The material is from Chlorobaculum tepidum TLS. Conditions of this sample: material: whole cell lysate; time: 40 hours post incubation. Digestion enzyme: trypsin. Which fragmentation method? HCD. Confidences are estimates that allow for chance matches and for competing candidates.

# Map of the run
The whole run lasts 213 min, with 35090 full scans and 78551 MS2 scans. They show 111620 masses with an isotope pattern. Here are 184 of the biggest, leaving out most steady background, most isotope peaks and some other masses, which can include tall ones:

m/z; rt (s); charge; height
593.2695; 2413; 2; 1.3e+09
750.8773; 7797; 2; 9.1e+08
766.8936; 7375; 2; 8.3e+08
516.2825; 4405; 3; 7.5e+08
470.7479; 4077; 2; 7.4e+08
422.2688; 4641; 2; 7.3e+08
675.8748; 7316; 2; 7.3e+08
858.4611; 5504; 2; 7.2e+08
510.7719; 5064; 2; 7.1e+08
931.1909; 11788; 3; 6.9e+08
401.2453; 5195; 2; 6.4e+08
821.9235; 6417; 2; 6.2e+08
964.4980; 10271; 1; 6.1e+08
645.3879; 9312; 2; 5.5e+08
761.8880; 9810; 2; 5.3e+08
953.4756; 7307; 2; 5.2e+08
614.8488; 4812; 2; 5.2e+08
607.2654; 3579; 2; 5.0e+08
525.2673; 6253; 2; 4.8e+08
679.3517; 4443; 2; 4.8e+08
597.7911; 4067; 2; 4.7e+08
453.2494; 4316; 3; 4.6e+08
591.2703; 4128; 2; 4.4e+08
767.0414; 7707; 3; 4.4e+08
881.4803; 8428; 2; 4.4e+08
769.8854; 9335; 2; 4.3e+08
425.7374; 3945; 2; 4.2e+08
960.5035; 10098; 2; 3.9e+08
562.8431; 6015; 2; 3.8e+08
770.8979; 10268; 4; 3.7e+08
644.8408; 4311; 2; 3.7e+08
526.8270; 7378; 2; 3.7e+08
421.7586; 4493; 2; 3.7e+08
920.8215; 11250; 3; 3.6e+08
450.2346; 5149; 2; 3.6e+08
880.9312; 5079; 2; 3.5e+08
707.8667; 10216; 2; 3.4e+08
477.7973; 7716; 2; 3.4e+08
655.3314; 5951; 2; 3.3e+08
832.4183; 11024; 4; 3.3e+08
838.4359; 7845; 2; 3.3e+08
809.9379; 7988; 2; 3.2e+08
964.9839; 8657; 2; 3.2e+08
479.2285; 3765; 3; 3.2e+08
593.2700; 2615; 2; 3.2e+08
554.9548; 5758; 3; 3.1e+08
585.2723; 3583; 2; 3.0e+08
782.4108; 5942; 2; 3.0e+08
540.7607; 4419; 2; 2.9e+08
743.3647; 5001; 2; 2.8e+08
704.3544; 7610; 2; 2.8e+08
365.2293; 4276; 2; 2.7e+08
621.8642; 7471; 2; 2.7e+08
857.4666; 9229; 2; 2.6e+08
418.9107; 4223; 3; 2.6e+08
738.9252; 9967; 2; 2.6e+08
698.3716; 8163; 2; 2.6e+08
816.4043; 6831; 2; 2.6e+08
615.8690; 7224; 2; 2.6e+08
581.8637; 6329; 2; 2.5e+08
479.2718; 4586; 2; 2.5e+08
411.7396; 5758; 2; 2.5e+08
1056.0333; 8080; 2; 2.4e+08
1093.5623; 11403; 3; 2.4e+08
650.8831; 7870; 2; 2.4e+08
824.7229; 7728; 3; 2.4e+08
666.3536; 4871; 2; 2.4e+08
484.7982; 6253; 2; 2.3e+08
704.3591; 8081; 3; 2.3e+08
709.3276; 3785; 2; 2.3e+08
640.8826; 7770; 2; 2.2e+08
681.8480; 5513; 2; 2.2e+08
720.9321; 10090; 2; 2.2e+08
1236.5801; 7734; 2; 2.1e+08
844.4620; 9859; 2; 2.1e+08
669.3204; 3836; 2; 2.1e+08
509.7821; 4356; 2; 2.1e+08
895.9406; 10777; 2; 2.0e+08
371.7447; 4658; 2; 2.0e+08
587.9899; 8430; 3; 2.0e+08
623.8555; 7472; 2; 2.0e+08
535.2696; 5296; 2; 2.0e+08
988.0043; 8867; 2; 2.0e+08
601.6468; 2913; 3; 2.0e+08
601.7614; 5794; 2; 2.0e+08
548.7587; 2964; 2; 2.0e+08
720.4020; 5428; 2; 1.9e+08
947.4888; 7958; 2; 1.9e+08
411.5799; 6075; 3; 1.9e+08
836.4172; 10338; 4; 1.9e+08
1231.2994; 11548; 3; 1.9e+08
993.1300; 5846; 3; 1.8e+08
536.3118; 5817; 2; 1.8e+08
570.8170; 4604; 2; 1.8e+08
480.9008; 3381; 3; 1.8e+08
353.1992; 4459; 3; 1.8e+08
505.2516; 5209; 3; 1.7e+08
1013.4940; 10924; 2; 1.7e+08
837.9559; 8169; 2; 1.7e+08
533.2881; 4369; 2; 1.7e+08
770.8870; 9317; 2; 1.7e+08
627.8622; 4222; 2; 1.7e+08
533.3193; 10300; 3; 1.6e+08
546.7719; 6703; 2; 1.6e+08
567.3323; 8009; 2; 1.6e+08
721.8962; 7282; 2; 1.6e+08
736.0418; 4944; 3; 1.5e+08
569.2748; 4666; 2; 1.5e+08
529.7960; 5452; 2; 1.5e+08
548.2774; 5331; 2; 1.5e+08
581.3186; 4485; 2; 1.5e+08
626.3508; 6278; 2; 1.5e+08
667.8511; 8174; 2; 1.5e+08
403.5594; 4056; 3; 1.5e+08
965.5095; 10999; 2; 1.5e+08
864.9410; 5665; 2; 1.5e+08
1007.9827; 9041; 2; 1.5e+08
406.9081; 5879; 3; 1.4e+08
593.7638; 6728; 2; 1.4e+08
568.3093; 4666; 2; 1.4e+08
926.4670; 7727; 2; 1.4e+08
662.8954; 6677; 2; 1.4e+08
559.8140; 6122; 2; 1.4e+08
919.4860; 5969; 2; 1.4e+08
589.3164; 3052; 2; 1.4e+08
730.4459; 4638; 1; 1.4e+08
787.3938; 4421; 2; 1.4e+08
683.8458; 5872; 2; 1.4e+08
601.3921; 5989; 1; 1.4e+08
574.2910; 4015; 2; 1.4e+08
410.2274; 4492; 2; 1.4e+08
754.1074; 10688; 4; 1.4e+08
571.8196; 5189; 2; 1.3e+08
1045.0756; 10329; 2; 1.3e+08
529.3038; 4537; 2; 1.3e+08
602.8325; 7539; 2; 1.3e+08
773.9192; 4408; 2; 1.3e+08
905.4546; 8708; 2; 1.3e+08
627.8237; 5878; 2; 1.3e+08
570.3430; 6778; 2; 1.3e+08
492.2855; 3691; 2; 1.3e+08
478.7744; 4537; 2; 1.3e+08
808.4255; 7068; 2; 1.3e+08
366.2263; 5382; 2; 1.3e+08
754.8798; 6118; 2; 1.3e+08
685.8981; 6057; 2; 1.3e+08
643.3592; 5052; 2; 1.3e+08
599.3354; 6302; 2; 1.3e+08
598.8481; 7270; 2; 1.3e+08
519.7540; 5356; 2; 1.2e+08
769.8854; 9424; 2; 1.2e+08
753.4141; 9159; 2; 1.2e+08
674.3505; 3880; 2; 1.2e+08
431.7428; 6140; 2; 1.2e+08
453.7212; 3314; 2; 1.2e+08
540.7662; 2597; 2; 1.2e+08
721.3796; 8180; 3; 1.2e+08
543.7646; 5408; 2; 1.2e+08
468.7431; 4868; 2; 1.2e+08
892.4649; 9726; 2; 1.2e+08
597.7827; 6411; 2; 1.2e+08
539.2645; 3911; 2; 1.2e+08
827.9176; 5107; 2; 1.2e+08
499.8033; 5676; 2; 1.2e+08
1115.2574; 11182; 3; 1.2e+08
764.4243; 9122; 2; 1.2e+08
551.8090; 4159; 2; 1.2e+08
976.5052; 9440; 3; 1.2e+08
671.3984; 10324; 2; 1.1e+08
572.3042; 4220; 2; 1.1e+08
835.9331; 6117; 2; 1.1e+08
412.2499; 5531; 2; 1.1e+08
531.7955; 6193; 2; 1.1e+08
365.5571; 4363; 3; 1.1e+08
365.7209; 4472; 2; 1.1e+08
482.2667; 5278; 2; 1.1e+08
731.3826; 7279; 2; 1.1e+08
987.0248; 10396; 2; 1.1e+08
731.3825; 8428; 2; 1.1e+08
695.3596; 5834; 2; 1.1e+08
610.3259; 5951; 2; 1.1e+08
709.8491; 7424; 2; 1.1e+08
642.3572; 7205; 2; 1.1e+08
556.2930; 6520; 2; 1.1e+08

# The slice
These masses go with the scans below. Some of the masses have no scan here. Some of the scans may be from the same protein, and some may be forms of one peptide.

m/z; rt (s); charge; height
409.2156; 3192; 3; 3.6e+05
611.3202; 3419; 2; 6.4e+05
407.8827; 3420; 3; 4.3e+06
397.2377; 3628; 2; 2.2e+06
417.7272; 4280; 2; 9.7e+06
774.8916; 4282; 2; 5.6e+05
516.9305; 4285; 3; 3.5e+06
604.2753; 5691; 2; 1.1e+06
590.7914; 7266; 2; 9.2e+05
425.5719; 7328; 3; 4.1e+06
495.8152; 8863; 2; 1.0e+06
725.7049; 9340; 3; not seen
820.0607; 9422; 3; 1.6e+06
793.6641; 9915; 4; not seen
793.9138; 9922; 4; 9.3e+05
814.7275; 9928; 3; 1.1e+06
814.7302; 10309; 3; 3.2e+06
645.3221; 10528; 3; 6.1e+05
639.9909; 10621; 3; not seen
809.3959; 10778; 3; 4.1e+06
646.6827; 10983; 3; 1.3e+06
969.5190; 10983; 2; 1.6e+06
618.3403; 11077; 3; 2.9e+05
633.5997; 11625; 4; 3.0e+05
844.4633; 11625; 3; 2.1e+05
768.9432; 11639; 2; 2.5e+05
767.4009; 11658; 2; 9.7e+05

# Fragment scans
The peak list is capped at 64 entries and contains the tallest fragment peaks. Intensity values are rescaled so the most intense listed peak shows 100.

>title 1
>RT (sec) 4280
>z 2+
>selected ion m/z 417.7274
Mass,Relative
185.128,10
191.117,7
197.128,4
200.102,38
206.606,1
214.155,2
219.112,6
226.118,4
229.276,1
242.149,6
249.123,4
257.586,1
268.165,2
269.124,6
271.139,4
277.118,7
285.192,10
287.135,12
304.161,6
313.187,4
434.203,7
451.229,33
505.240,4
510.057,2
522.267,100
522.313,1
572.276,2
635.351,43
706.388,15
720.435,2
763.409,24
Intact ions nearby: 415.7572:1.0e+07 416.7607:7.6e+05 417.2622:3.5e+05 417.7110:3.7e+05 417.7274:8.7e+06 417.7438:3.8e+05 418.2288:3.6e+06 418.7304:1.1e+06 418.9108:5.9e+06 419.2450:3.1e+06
Peaks accounted for:
ion	m/z
y2	304.161
y3	451.229
y4	522.267
y5	635.351
y6	706.388
y7	763.409
b3	200.102
b4	313.187
y2-NH3	287.135
y3-NH3	434.203
y4-NH3	505.240
a4	285.192
internal-AL	185.128
internal-AF-CO	191.117
internal-AF	219.112
internal-GAL	242.149
internal-FE-CO	249.123
internal-FE	277.118
Candidates, best first:
1) AGALAFER [very high]

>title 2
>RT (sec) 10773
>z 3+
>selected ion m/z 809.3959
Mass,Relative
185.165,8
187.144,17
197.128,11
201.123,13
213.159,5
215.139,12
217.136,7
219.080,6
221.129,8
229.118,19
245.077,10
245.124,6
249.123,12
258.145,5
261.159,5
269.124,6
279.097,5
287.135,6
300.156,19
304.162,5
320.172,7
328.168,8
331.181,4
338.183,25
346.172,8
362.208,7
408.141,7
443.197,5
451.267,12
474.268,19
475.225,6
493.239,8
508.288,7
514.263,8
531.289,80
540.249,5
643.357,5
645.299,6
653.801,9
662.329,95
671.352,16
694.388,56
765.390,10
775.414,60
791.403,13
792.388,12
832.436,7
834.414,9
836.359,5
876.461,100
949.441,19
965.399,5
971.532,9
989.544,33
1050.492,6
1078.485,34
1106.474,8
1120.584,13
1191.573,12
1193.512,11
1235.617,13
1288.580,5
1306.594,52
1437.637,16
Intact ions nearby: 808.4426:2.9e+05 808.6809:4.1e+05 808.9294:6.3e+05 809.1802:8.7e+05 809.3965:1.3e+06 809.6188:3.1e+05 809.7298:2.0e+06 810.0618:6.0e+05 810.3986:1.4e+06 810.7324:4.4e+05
Peaks accounted for:
ion	m/z
y2	304.162
y4	474.268
y5	531.289
y6	662.329
y7	775.414
y8	876.461
y9	989.544
y10	1120.584
y11	1235.617
b2	201.123
b3	338.183
b4	451.267
b5	508.288
b6	671.352
b7	834.414
b8	949.441
b8 2+	475.225
b9	1078.485
b10	1191.573
b11	1306.594
b11 2+	653.801
b12	1437.637
y2-NH3	287.135
y5-NH3	514.263
y6-NH3	645.299
y9-H2O	971.532
b3-H2O	320.172
b11-H2O	1288.580
a6	643.357
a9	1050.492
internal-LT-CO	187.144
internal-LT-H2O	197.128
internal-LT	215.139
internal-LD	229.118
internal-DE	245.077
internal-YD	279.097
internal-GLE	300.156
internal-YDE	408.141
Candidates, best first:
1) ISHLGYYDELDMLTLMGGLER [very high]

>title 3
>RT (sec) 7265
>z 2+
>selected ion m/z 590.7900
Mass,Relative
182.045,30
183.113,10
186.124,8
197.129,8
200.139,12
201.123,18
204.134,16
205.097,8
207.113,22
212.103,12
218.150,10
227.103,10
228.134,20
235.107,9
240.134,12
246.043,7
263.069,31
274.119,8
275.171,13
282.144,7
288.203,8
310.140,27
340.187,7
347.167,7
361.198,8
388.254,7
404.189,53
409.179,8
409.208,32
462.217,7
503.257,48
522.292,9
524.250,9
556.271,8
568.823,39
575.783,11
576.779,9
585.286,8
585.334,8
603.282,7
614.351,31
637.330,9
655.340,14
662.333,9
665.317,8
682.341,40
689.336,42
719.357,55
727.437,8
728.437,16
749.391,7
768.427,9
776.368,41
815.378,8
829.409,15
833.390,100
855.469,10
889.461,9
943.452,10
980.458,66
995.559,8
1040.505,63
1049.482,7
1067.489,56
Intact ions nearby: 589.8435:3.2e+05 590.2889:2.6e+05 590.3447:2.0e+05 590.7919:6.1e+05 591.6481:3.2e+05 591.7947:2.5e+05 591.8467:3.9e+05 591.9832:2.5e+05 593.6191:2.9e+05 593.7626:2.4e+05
Peaks accounted for:
ion	m/z
y3	347.167
y4	404.189
y5	503.257
y6	689.336
y7	776.368
y8	833.390
y9	980.458
y10	1067.489
b2	201.123
y8-H2O	815.378
y10-H2O	1049.482
b2-H2O	183.113
Candidates, best first:
1) LSFGSWVGGDR [very high]
Likely interfering peptide: DM[Oxidation]LNIQPNFPSHWR, 3+, precursor 590.95. Ions: b2 263.069, y2 361.198, y4 585.286, b5 603.282, y5 682.341, y6 829.409, y7 943.452, y8 1040.505

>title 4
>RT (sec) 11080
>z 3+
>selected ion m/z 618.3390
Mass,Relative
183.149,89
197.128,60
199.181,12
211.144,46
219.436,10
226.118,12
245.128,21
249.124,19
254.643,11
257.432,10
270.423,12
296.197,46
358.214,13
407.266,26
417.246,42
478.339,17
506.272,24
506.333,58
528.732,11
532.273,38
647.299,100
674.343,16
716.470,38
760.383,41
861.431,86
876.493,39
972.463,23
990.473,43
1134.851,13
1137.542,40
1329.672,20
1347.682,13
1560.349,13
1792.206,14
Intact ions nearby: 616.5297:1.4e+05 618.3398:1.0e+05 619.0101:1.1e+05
Peaks accounted for:
ion	m/z
y3	417.246
y4	532.273
y5	647.299
y6	760.383
y7	861.431
y8	990.473
y9	1137.542
y11	1347.682
y11 2+	674.343
b2	211.144
b4	407.266
b5	506.333
b7	716.470
y8-H2O	972.463
y11-H2O	1329.672
a2	183.149
a5	478.339
internal-PV	197.128
internal-PVV	296.197
internal-PLF	358.214
Candidates, best first:
1) PIPVVPLFETIDDLER [very high]

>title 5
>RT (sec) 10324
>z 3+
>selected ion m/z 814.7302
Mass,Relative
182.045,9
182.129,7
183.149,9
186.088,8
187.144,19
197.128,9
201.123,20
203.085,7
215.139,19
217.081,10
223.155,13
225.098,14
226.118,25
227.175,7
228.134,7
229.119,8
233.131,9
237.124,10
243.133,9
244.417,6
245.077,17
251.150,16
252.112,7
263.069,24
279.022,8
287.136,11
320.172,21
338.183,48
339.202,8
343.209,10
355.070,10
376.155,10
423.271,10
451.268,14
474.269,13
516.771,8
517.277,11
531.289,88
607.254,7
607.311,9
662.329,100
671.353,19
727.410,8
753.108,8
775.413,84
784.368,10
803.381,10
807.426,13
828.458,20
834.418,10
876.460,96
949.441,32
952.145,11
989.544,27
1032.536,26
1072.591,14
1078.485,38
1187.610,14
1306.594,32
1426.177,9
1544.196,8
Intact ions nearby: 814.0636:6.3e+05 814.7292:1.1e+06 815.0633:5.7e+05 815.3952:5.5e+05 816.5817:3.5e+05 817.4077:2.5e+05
Compared with scan 2, the neutral mass is about 16.00 Da heavier. Shared peaks include scan 2's b9, b11, y4, y5, y6, y7, y8 and y9.
Peaks accounted for:
ion	m/z
y4	474.269
y5	531.289
y6	662.329
y7	775.413
y8	876.460
y9	989.544
b2	201.123
b3	338.183
b4	451.268
b6	671.353
b7	834.418
b8	949.441
b9	1078.485
b11	1306.594
y2-NH3	287.136
y11-CH4SO	1187.610
b3-H2O	320.172
a4	423.271
internal-LT-CO	187.144
internal-LT-H2O	197.128
internal-LT	215.139
internal-DE-CO	217.081
internal-HL-CO	223.155
internal-SH	225.098
internal-GGL	228.134
internal-LD	229.119
internal-EL	243.133
internal-DE	245.077
internal-HL	251.150
internal-DM[Oxidation]	263.069
internal-LDM[Oxidation]	376.155
Candidates, best first:
1) ISHLGYYDELDM[Oxidation]LTLMGGLER [very high]

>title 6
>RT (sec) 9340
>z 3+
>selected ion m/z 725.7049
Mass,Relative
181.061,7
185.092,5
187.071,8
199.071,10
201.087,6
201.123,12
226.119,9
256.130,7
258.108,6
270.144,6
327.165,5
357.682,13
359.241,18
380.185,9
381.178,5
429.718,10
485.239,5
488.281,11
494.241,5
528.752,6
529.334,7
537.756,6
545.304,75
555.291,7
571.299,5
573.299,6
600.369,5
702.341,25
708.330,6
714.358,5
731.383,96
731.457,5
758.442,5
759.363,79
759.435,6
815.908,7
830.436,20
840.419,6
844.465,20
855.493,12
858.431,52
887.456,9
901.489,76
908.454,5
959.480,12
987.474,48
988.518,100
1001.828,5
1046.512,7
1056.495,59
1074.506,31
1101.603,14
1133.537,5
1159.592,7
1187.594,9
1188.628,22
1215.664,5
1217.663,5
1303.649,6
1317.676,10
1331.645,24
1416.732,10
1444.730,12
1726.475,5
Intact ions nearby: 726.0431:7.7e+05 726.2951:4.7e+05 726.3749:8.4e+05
Peaks accounted for:
ion	m/z
y3	359.241
y4	488.281
y5	545.304
y6	731.383
y7	844.465
y8	901.489
y9	988.518
y10	1101.603
y11	1188.628
y12	1317.676
b5	573.299
b6	702.341
b7	759.363
b7 2+	380.185
b8	858.431
b8 2+	429.718
b9	987.474
b9 2+	494.241
b10	1074.506
b10 2+	537.756
b11	1187.594
b13	1331.645
b14	1444.730
b15 2+	815.908
y6-NH3	714.358
y6-NH3 2+	357.682
b5-H2O	555.291
b8-H2O	840.419
b9-H2O 2+	485.239
b10-H2O	1056.495
b10-H2O 2+	528.752
a8	830.436
a9	959.480
a10	1046.512
a11	1159.592
a13	1303.649
a14	1416.732
internal-EG	187.071
internal-EA	201.087
internal-SL	201.123
internal-GEA	258.108
Candidates, best first:
1) RIESSEGVESLSGLWGEALR [very high]
Likely interfering peptide: M[Oxidation]AVIELVDYAEAPSAAPVVSK, 3+, precursor 726.04. Ions: y5 529.334, y6 600.369, y8 758.442, y9 855.493, b8 887.456

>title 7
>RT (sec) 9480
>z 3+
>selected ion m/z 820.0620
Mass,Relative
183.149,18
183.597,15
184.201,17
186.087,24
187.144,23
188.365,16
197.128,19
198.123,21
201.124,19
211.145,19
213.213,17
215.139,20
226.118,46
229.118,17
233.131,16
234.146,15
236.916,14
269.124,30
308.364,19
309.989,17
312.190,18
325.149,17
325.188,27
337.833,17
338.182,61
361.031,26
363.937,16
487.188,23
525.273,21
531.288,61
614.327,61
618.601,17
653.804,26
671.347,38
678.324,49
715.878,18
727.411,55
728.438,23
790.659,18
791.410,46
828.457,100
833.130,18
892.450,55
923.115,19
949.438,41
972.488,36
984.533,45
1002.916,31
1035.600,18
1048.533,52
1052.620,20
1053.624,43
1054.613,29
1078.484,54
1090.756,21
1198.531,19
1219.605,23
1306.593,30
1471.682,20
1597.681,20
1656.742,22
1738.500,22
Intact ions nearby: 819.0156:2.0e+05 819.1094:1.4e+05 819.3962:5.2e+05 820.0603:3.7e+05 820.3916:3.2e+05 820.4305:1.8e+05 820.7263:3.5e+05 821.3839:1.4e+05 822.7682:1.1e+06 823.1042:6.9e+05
Against scan 5, the neutral mass is about 16.00 Da heavier. The peaks in common include scan 5's b2, b3, b6, b8, b9, b11 and y5. Shifted by that mass: that scan's y6 to 678.324, y7 to 791.410, y8 to 892.450.
Peaks accounted for:
ion	m/z
y5	531.288
y6	678.324
y7	791.410
y8	892.450
b2	201.124
b3	338.182
b6	671.347
b8	949.438
b9	1078.484
b11	1306.593
b11 2+	653.804
y6-CH4SO	614.327
y7-CH4SO	727.411
y8-CH4SO	828.457
Candidates, best first:
1) ISHLGYYDELDM[Oxidation]LTLM[Oxidation]GGLER [very high]

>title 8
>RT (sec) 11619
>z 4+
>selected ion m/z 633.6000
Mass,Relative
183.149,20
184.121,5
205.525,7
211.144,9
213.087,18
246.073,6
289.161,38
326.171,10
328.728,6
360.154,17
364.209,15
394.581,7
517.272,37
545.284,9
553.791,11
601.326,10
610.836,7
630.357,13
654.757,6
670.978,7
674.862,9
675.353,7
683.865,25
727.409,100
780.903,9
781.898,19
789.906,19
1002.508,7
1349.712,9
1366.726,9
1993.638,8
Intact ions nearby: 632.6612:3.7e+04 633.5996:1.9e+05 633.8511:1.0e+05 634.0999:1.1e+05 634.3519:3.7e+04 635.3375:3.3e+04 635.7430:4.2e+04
Peaks accounted for:
ion	m/z
y2	289.161
y4	517.272
y5	630.357
y6	727.409
y6 2+	364.209
b9 2+	553.791
b11	1366.726
b11 2+	683.865
b13 2+	789.906
b10-H2O 2+	601.326
b11-H2O 2+	674.862
b11-NH3 2+	675.353
b13-H2O 2+	780.903
internal-LP-CO	183.149
internal-LP	211.144
internal-PD	213.087
internal-PDI	326.171
internal-FPD	360.154
Candidates, best first:
1) QNVLHYLHTIFPDILPILDNR [high]

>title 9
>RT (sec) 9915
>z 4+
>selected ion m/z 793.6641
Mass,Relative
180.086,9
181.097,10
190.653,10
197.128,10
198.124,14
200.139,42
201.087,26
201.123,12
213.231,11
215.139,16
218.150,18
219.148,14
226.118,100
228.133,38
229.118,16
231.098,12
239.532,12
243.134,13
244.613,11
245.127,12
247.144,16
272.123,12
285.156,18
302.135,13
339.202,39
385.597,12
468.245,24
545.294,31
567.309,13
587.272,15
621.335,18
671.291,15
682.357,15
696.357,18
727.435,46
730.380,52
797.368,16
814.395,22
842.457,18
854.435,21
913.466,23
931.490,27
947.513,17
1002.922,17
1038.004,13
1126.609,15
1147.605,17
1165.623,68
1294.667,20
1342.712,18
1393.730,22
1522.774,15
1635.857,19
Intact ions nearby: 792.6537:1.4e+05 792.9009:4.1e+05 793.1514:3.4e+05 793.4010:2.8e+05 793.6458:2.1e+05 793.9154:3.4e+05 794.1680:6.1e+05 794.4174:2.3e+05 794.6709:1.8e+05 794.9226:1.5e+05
Peaks accounted for:
ion	m/z
y2	218.150
y5	545.294
y6	682.357
y8	854.435
y11	1165.623
y12	1294.667
y13	1393.730
y14	1522.774
y15	1635.857
b2	228.133
b3	285.156
b8	814.395
y2-NH3	201.123
y11-H2O	1147.605
b5-NH3	468.245
b8-NH3	797.368
a2	200.139
internal-AAE	272.123
internal-TEA	302.135
internal-LPQ	339.202
internal-PTLTAH	621.335
internal-PQIEVE	696.357
Candidates, best first:
1) NLGVTEAEIAAELPQIEVEPTLTAHPTEAK [high]

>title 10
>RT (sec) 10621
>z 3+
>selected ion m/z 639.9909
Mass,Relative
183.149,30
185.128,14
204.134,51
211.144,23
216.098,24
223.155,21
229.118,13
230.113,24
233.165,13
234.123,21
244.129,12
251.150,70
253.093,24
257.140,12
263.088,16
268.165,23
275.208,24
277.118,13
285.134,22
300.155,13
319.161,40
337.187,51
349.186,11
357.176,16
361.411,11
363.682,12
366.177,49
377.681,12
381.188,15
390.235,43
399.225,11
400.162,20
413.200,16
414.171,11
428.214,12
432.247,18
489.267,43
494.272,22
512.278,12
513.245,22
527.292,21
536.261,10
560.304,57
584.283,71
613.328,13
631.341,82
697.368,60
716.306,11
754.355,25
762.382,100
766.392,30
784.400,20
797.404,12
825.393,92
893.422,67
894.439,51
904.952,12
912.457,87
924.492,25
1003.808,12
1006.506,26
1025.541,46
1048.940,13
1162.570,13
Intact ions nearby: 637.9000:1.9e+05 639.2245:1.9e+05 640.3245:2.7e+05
Peaks accounted for:
ion	m/z
y2	204.134
y3	319.161
y4	432.247
y5	489.267
y6	560.304
y7	631.341
y8	762.382
y9	893.422
y10	1006.506
b2	285.134
b3	400.162
b4	513.245
b5	584.283
b6	697.368
b6 2+	349.186
b7	784.400
b8	912.457
b9	1025.541
y7-H2O	613.328
b7-H2O	766.392
b8-H2O	894.439
a2	257.140
internal-LA	185.128
internal-SQ	216.098
internal-DL	229.118
internal-HD	253.093
internal-MM	263.088
internal-DLA	300.155
internal-AGLD	357.176
internal-HDL	366.177
Candidates, best first:
1) FHDLALSQLMMAAGLDGK [very high]

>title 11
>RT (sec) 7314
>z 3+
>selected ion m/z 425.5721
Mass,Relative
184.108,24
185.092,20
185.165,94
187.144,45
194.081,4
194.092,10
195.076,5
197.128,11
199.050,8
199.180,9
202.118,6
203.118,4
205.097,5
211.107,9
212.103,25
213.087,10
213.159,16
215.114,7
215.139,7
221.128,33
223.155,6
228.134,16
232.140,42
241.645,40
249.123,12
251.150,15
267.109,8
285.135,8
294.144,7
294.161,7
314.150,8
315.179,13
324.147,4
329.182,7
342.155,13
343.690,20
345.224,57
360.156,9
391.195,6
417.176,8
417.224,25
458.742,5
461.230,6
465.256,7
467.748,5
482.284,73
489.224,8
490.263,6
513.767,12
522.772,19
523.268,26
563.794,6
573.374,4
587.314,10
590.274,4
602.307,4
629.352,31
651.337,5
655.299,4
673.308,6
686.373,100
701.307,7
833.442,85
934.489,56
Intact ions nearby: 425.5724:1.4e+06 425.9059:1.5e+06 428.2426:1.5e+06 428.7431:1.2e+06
Peaks accounted for:
ion	m/z
y2	232.140
y3	345.224
y4	482.284
y4 2+	241.645
y5	629.352
y5 2+	315.179
y6	686.373
y6 2+	343.690
y7	833.442
y7 2+	417.224
y8	934.489
y8 2+	467.748
b2	213.159
y2-NH3	215.114
y4-NH3	465.256
y8-H2O 2+	458.742
y9-H2O 2+	522.772
y9-NH3 2+	523.268
a2	185.165
internal-FG	205.097
internal-TF-CO	221.128
internal-HL-CO	223.155
internal-VQ	228.134
internal-TF	249.123
internal-HL	251.150
internal-FH	285.135
internal-VQT	329.182
internal-GFH	342.155
internal-FGFH	489.224
Candidates, best first:
1) IVQTFGFHLGR [very high]

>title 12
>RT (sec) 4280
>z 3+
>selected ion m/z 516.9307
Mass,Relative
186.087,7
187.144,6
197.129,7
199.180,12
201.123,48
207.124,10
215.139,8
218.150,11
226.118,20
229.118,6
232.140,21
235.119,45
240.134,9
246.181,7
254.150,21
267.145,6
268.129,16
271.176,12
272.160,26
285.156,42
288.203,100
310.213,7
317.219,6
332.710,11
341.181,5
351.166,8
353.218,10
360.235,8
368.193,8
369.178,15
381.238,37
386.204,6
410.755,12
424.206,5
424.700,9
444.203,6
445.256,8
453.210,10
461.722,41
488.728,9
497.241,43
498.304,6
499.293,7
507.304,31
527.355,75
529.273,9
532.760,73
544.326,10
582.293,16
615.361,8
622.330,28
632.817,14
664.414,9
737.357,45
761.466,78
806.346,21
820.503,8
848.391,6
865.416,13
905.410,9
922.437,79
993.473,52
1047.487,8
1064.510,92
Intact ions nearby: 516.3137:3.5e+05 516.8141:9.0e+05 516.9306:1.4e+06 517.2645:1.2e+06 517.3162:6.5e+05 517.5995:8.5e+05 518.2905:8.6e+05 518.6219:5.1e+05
Peaks accounted for:
ion	m/z
y2	232.140
y3	360.235
y4	507.304
y5	622.330
y6	737.357
y7	865.416
y8	922.437
y8 2+	461.722
y9	993.473
y9 2+	497.241
y10	1064.510
y10 2+	532.760
y11 2+	582.293
y12 2+	632.817
b3	285.156
b4	386.204
y7-NH3	848.391
y7-H2O 2+	424.206
y7-NH3 2+	424.700
y8-NH3	905.410
y8-NH3 2+	453.210
y9-NH3 2+	488.728
y10-NH3	1047.487
b3-H2O	267.145
b3-NH3	268.129
b4-H2O	368.193
internal-GQ	186.087
internal-IT-CO	187.144
internal-IT-H2O	197.129
internal-TV	201.123
internal-IT	215.139
Candidates, best first:
1) NGITVAAGQDDFKGR [very high]
Likely interfering peptide: GTIPHPIVAK, 2+, precursor 516.81. Ions: y2 218.150, b3 272.160, y3 317.219, y5 527.355, y6 664.414, y7 761.466

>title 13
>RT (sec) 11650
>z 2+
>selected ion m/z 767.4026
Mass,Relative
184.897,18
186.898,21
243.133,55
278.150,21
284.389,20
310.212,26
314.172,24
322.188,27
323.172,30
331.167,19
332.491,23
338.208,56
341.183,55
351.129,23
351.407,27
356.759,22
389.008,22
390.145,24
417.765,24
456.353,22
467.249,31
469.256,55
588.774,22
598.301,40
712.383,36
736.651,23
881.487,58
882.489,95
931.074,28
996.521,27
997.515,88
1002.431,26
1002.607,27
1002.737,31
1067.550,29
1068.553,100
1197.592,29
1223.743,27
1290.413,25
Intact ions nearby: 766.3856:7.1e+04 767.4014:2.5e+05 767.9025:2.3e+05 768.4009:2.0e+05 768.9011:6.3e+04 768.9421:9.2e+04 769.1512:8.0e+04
Peaks accounted for:
ion	m/z
y2	322.188
y3	469.256
y4	598.301
y7	881.487
y8	996.521
y9	1067.550
b3	338.208
b4	467.249
a3	310.212
internal-IEA	314.172
Candidates, best first:
1) [Gln->pyro-Glu]-QLIEADGLLEFFR [very high]

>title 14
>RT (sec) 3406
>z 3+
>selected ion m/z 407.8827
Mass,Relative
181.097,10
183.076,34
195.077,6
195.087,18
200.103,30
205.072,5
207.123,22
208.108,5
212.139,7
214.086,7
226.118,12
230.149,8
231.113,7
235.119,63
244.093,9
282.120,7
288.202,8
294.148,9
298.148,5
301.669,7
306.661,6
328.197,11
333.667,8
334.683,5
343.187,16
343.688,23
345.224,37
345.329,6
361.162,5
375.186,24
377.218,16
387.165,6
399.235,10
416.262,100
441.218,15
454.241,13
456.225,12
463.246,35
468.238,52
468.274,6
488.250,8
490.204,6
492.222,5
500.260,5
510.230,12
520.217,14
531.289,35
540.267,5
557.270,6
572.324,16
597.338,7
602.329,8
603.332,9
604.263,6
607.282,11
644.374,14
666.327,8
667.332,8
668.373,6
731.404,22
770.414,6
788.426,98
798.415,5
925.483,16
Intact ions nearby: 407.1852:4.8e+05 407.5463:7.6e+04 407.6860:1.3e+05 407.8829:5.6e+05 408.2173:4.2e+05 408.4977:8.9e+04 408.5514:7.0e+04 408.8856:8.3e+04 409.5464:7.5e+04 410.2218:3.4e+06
Peaks accounted for:
ion	m/z
y2	288.202
y3	345.224
y4	416.262
y5	531.289
y6	644.374
y7	731.404
y8	788.426
y9	925.483
y9 2+	463.246
b2	200.103
y3-NH3	328.197
y4-NH3	399.235
y8-H2O	770.414
y9-H2O 2+	454.241
b2-NH3	183.076
internal-HG	195.087
internal-PH-CO	207.123
internal-QP	226.118
internal-PH	235.119
internal-DAG	244.093
internal-HGS	282.120
internal-PHGSLD	607.282
Candidates, best first:
1) AQPHGSLDAGLR [very high]

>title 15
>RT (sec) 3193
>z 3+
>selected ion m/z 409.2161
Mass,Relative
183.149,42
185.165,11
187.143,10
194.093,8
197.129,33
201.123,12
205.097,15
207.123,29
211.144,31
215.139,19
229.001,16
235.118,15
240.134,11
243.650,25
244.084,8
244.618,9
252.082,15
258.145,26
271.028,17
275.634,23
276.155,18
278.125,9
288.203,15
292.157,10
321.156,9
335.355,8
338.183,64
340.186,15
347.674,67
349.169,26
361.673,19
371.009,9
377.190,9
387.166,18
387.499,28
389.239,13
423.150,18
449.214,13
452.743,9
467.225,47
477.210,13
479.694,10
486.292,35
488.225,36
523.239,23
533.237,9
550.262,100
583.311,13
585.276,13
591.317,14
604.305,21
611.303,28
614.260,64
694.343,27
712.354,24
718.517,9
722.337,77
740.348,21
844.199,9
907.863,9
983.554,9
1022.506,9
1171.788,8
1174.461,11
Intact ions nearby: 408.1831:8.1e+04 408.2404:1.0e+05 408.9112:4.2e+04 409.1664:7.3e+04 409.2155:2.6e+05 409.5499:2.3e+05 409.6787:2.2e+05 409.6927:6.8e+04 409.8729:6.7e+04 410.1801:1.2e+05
Peaks accounted for:
ion	m/z
y2	276.155
y3	389.239
y4	486.292
y4 2+	243.650
b6	740.348
y2-H2O	258.145
b4-H2O	488.225
b4-H2O 2+	244.618
b5-H2O	585.276
b6-H2O	722.337
b6-H2O 2+	361.673
a6	712.354
internal-PLE	340.186
internal-GYR	377.190
Candidates, best first:
1) EGYRPHPLEK [high]

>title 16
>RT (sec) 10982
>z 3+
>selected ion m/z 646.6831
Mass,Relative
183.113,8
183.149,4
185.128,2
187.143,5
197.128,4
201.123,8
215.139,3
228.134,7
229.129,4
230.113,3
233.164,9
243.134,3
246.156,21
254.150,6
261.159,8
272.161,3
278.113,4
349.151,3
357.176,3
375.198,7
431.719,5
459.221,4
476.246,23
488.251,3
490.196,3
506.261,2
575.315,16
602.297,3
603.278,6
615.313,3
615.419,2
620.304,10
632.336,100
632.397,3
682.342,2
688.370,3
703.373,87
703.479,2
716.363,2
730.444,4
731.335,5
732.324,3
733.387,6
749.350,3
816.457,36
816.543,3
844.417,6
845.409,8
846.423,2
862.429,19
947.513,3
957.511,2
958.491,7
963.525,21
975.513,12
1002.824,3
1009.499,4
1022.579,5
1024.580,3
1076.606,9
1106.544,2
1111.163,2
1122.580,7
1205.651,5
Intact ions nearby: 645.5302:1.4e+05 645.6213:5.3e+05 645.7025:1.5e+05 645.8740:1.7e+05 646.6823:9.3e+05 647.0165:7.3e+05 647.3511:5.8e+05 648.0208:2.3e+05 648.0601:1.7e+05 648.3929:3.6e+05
Peaks accounted for:
ion	m/z
y2	246.156
y3	375.198
y4	476.246
y5	575.315
y6	632.336
y7	703.373
y8	816.457
y9	963.525
y10	1076.606
y11	1205.651
b2	201.123
b3	272.161
b5	506.261
b6	620.304
b7	733.387
b8	862.429
b9	975.513
b10	1122.580
y2-NH3	229.129
y4-NH3	459.221
y4-NH3 2+	230.113
y6-NH3	615.313
b2-H2O	183.113
b3-H2O	254.150
b5-H2O	488.251
b6-H2O	602.297
b6-NH3	603.278
b7-NH3	716.363
b8-H2O	844.417
b8-NH3	845.409
b9-H2O	957.511
b9-NH3	958.491
a9	947.513
internal-LA	185.128
internal-LE-CO	215.139
internal-NL	228.134
internal-LF-CO	233.164
internal-LE	243.134
internal-LF	261.159
internal-YN	278.113
internal-AYN	349.151
internal-NLE	357.176
Candidates, best first:
1) ISAAYNLELFLAGVTEAR [very high]

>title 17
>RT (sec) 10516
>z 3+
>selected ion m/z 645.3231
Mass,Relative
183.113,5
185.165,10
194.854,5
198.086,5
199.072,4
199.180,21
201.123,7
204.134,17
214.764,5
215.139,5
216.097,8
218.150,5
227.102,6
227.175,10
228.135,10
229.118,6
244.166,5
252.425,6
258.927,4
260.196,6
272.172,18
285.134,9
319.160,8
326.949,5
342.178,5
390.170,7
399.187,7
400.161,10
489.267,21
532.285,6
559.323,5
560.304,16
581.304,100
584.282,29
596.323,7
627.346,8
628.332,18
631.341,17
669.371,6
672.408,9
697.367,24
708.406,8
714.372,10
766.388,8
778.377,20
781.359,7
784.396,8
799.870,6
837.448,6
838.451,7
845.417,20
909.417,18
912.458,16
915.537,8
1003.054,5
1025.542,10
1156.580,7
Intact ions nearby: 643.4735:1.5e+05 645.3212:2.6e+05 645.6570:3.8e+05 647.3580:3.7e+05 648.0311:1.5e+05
Compared with scan 10, the neutral mass is about 16.00 Da heavier. The peaks in common include scan 10's b7, b8, b9, y2, y3, y5, y6 and y7. Shifted by that mass: scan 10's y8 to 778.377, y9 to 909.417.
Peaks accounted for:
ion	m/z
y2	204.134
y3	319.160
y5	489.267
y6	560.304
y7	631.341
y8	778.377
y9	909.417
b2	285.134
b3	400.161
b5	584.282
b6	697.367
b7	784.396
b8	912.458
b9	1025.542
b10	1156.580
y9-CH4SO	845.417
b7-H2O	766.388
a6	669.371
Candidates, best first:
1) FHDLALSQLMM[Oxidation]AAGLDGK [very high]

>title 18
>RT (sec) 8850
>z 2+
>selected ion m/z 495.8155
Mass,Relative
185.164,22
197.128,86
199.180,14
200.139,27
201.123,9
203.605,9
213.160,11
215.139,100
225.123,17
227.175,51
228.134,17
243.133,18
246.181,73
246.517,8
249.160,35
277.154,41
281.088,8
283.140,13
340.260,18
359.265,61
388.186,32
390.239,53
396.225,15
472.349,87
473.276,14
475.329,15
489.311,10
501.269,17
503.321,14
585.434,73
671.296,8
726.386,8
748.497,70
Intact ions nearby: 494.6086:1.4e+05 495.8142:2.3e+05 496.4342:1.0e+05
Peaks accounted for:
ion	m/z
y2	246.181
y3	359.265
y4	472.349
y5	585.434
y6	748.497
b2	243.133
b2-H2O	225.123
b3-H2O	388.186
b4-H2O	501.269
a2	215.139
internal-LV-CO	185.164
internal-LL-CO	199.180
internal-LV	213.160
internal-LL	227.175
internal-LY-CO	249.160
internal-LY	277.154
internal-LLL	340.260
internal-LYL	390.239
internal-LYLL	503.321
Candidates, best first:
1) ELYLLLVK [very high]

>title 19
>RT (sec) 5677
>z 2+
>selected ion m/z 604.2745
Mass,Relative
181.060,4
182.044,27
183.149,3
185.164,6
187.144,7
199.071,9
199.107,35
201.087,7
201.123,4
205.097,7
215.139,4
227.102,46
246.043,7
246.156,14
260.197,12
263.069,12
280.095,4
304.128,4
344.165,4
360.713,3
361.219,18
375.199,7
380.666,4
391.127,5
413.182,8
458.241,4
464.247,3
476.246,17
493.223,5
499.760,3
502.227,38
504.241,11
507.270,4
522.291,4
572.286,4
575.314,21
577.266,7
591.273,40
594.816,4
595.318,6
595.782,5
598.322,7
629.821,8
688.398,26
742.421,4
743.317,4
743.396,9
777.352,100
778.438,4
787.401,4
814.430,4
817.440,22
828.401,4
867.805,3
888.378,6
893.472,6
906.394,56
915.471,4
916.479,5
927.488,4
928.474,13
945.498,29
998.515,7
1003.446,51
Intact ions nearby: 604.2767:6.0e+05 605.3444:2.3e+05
Peaks accounted for:
ion	m/z
y2	246.156
y3	375.199
y4	504.241
y5	591.273
y6	777.352
y7	906.394
y8	1003.446
y8 2+	502.227
b2	205.097
y6-NH3 2+	380.666
y7-H2O	888.378
y8-H2O 2+	493.223
b4-H2O	413.182
internal-PE-CO	199.107
internal-EA	201.087
internal-PE	227.102
Candidates, best first:
1) GFPEWSEEAR [very high]
Likely interfering peptide: DM[Oxidation]QELVDSVR, 2+, precursor 604.28. Ions: b2 263.069, y3 361.219, b3 391.127, y4 476.246, y5 575.314, y6 688.398, y7 817.440, y8 945.498

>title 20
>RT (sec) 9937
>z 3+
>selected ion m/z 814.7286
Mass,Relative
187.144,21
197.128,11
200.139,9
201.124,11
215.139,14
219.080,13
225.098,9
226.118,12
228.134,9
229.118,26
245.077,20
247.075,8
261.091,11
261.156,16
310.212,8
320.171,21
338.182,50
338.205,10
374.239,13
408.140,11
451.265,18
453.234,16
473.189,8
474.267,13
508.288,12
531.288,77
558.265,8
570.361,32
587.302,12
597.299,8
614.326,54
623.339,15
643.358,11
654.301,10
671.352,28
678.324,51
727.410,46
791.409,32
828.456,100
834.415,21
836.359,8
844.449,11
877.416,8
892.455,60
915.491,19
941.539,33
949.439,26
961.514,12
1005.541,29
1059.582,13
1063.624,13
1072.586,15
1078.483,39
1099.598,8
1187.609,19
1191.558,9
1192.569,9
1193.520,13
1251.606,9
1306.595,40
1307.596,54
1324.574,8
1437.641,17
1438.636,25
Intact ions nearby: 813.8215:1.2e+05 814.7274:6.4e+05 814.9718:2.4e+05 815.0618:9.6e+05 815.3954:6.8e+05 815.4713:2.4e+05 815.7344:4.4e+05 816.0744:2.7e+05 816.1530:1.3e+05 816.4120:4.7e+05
Same precursor as scan 5, but 6 min earlier. A modification may sit on another residue here, which would move the fragments between the two sites. The peaks in common include that scan's b4, b6, b7, b8, b9, b11, y4 and y5.
Peaks accounted for:
ion	m/z
y4	474.267
y5	531.288
y6	678.324
y7	791.409
y8	892.455
y9	1005.541
y11	1251.606
b2	201.124
b3	338.182
b4	451.265
b5	508.288
b6	671.352
b7	834.415
b8	949.439
b9	1078.483
b10	1191.558
b11	1306.595
b12	1437.641
y6-CH4SO	614.326
y7-CH4SO	727.410
y8-CH4SO	828.456
y9-CH4SO	941.539
y10-CH4SO	1072.586
y11-CH4SO	1187.609
y15-H2O 2+	877.416
b3-H2O	320.171
a6	643.358
internal-LT-CO	187.144
internal-LT-H2O	197.128
internal-LT	215.139
internal-DM-CO	219.080
internal-SH	225.098
internal-GGL	228.134
internal-LD	229.118
internal-DE	245.077
internal-DM	247.075
internal-YDE	408.140
internal-DELD	473.189
b10 M+1	1192.569
b11 M+1	1307.596
b12 M+1	1438.636
Candidates, best first:
1) ISHLGYYDELDMLTLM[Oxidation]GGLER [very high]

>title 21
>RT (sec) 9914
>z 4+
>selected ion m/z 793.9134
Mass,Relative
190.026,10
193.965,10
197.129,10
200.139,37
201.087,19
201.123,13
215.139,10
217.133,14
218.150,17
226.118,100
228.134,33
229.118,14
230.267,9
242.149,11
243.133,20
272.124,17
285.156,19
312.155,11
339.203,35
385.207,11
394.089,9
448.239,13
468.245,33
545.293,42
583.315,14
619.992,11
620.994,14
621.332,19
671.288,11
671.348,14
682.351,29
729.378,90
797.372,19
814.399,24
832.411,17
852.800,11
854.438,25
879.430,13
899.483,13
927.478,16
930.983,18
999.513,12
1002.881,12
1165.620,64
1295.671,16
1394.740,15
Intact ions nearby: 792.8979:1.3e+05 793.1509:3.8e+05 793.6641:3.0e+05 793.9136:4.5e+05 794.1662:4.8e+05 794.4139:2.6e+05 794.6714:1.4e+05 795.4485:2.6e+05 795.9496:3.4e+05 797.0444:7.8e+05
Peaks accounted for:
ion	m/z
y2	218.150
y4	448.239
y5	545.293
y6	682.351
y8	854.438
y11	1165.620
y11 2+	583.315
y17 2+	930.983
y17 3+	620.994
b2	228.134
b3	285.156
b8	814.399
b9	927.478
y2-NH3	201.123
b5-NH3	468.245
b8-NH3	797.372
a2	200.139
a9	899.483
internal-TL-H2O	197.129
internal-EA	201.087
internal-TL	215.139
internal-PQ	226.118
internal-EV	229.118
internal-QI	242.149
internal-EI	243.133
internal-AAE	272.124
internal-LPQ	339.203
internal-AEIA	385.207
internal-PTLTAH	621.332
Candidates, best first:
1) NLGVTEAEIAAELPQIEVEPTLTAHPTEAK selected as M+1 [moderate]
2) N[Deamidated]LGVTEAEIAAELPQIEVEPTLTAHPTEAK [very low]
The extra dalton could be deamidation or an isotope peak.

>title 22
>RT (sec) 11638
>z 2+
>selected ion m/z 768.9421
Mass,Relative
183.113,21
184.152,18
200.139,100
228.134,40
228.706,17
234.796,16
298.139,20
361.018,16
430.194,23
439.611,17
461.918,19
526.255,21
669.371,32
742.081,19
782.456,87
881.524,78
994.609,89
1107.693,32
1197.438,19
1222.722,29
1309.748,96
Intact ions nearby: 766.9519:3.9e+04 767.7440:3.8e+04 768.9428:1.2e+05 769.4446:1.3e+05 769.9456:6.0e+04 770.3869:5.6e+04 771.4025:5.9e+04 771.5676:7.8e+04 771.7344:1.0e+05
Peaks accounted for:
ion	m/z
y5	669.371
y6	782.456
y7	881.524
y8	994.609
y9	1107.693
y10	1222.722
y11	1309.748
b2	228.134
b4	430.194
b3-NH3	298.139
b5-NH3	526.255
a2	200.139
Candidates, best first:
1) NLSDLLVIYLFAR [very high]

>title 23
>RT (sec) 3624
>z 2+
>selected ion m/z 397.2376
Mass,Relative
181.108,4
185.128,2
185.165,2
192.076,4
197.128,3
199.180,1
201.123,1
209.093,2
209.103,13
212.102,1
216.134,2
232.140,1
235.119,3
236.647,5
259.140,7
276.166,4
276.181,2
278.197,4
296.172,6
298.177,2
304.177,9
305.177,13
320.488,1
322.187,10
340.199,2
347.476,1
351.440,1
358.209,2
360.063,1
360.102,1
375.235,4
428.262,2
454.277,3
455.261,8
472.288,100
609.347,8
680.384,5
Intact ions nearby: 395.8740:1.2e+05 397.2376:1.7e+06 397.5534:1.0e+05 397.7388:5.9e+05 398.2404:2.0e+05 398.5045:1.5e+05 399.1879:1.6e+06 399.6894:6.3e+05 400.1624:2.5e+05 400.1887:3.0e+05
Peaks accounted for:
ion	m/z
y2	276.166
y3	375.235
y4	472.288
y4 2+	236.647
y5	609.347
y5 2+	305.177
y6	680.384
b2	185.128
b3	322.187
y2-NH3	259.140
y3-NH3	358.209
y4-H2O	454.277
y4-NH3	455.261
y5-H2O 2+	296.172
b3-H2O	304.177
internal-AH-CO	181.108
internal-PV	197.128
internal-VT	201.123
internal-AH	209.103
internal-HP	235.119
internal-PVT	298.177
Candidates, best first:
1) LAHPVTR [very high]

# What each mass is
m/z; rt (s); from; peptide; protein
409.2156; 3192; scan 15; EGYRPHPLEK; ppc
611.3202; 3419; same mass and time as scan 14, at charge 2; AQPHGSLDAGLR; ppc
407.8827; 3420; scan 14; AQPHGSLDAGLR; ppc
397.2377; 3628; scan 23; LAHPVTR; ppc
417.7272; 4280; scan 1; AGALAFER; ppc
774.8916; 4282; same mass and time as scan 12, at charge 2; NGITVAAGQDDFKGR; Aminotransferase, class V (Q8KG98)
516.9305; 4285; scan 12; NGITVAAGQDDFKGR; Aminotransferase, class V (Q8KG98)
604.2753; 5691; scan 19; GFPEWSEEAR; ppc
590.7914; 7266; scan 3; LSFGSWVGGDR; ppc
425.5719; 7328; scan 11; IVQTFGFHLGR; ppc
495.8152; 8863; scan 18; ELYLLLVK; ppc
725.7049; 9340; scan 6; RIESSEGVESLSGLWGEALR; ppc
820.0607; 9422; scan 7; ISHLGYYDELDM[Oxidation]LTLM[Oxidation]GGLER; Aminotransferase, class V (Q8KG98)
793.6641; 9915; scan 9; NLGVTEAEIAAELPQIEVEPTLTAHPTEAK; ppc
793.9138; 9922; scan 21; NLGVTEAEIAAELPQIEVEPTLTAHPTEAK selected as M+1 (uncertain); ppc, if the peptide is right
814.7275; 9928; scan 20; ISHLGYYDELDMLTLM[Oxidation]GGLER; Aminotransferase, class V (Q8KG98)
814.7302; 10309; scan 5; ISHLGYYDELDM[Oxidation]LTLMGGLER; Aminotransferase, class V (Q8KG98)
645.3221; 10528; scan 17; FHDLALSQLMM[Oxidation]AAGLDGK; ppc
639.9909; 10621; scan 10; FHDLALSQLMMAAGLDGK; ppc
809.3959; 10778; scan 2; ISHLGYYDELDMLTLMGGLER; Aminotransferase, class V (Q8KG98)
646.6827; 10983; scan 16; ISAAYNLELFLAGVTEAR; ppc
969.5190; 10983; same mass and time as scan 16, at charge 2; ISAAYNLELFLAGVTEAR; ppc
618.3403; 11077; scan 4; PIPVVPLFETIDDLER; ppc
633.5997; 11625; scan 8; QNVLHYLHTIFPDILPILDNR; ppc
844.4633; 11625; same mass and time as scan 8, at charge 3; QNVLHYLHTIFPDILPILDNR; ppc
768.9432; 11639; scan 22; NLSDLLVIYLFAR; ppc
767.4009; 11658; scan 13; [Gln->pyro-Glu]-QLIEADGLLEFFR; ppc

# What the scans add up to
- Scans 1, 3, 4, 6, 8, 9, 10, 11, 13, 14, 15, 16, 17, 18, 19, 22 and 23: 16 peptides of Phosphoenolpyruvate carboxylase (ppc, Q8KBZ2). These scans cover residues 83-102, 106-135, 145-152, 195-215, 239-249, 313-320, 385-395, 404-431, 488-500, 515-530, 539-545, 625-636, 652-669, 675-684 and 699-711 of its 914 residues. Scan 21 may belong here too.
- Scans 2, 5, 7, 12 and 20: 2 peptides of Aminotransferase, class V (CT0070, Q8KG98). These scans cover residues 316-330 and 334-354 of its 379 residues.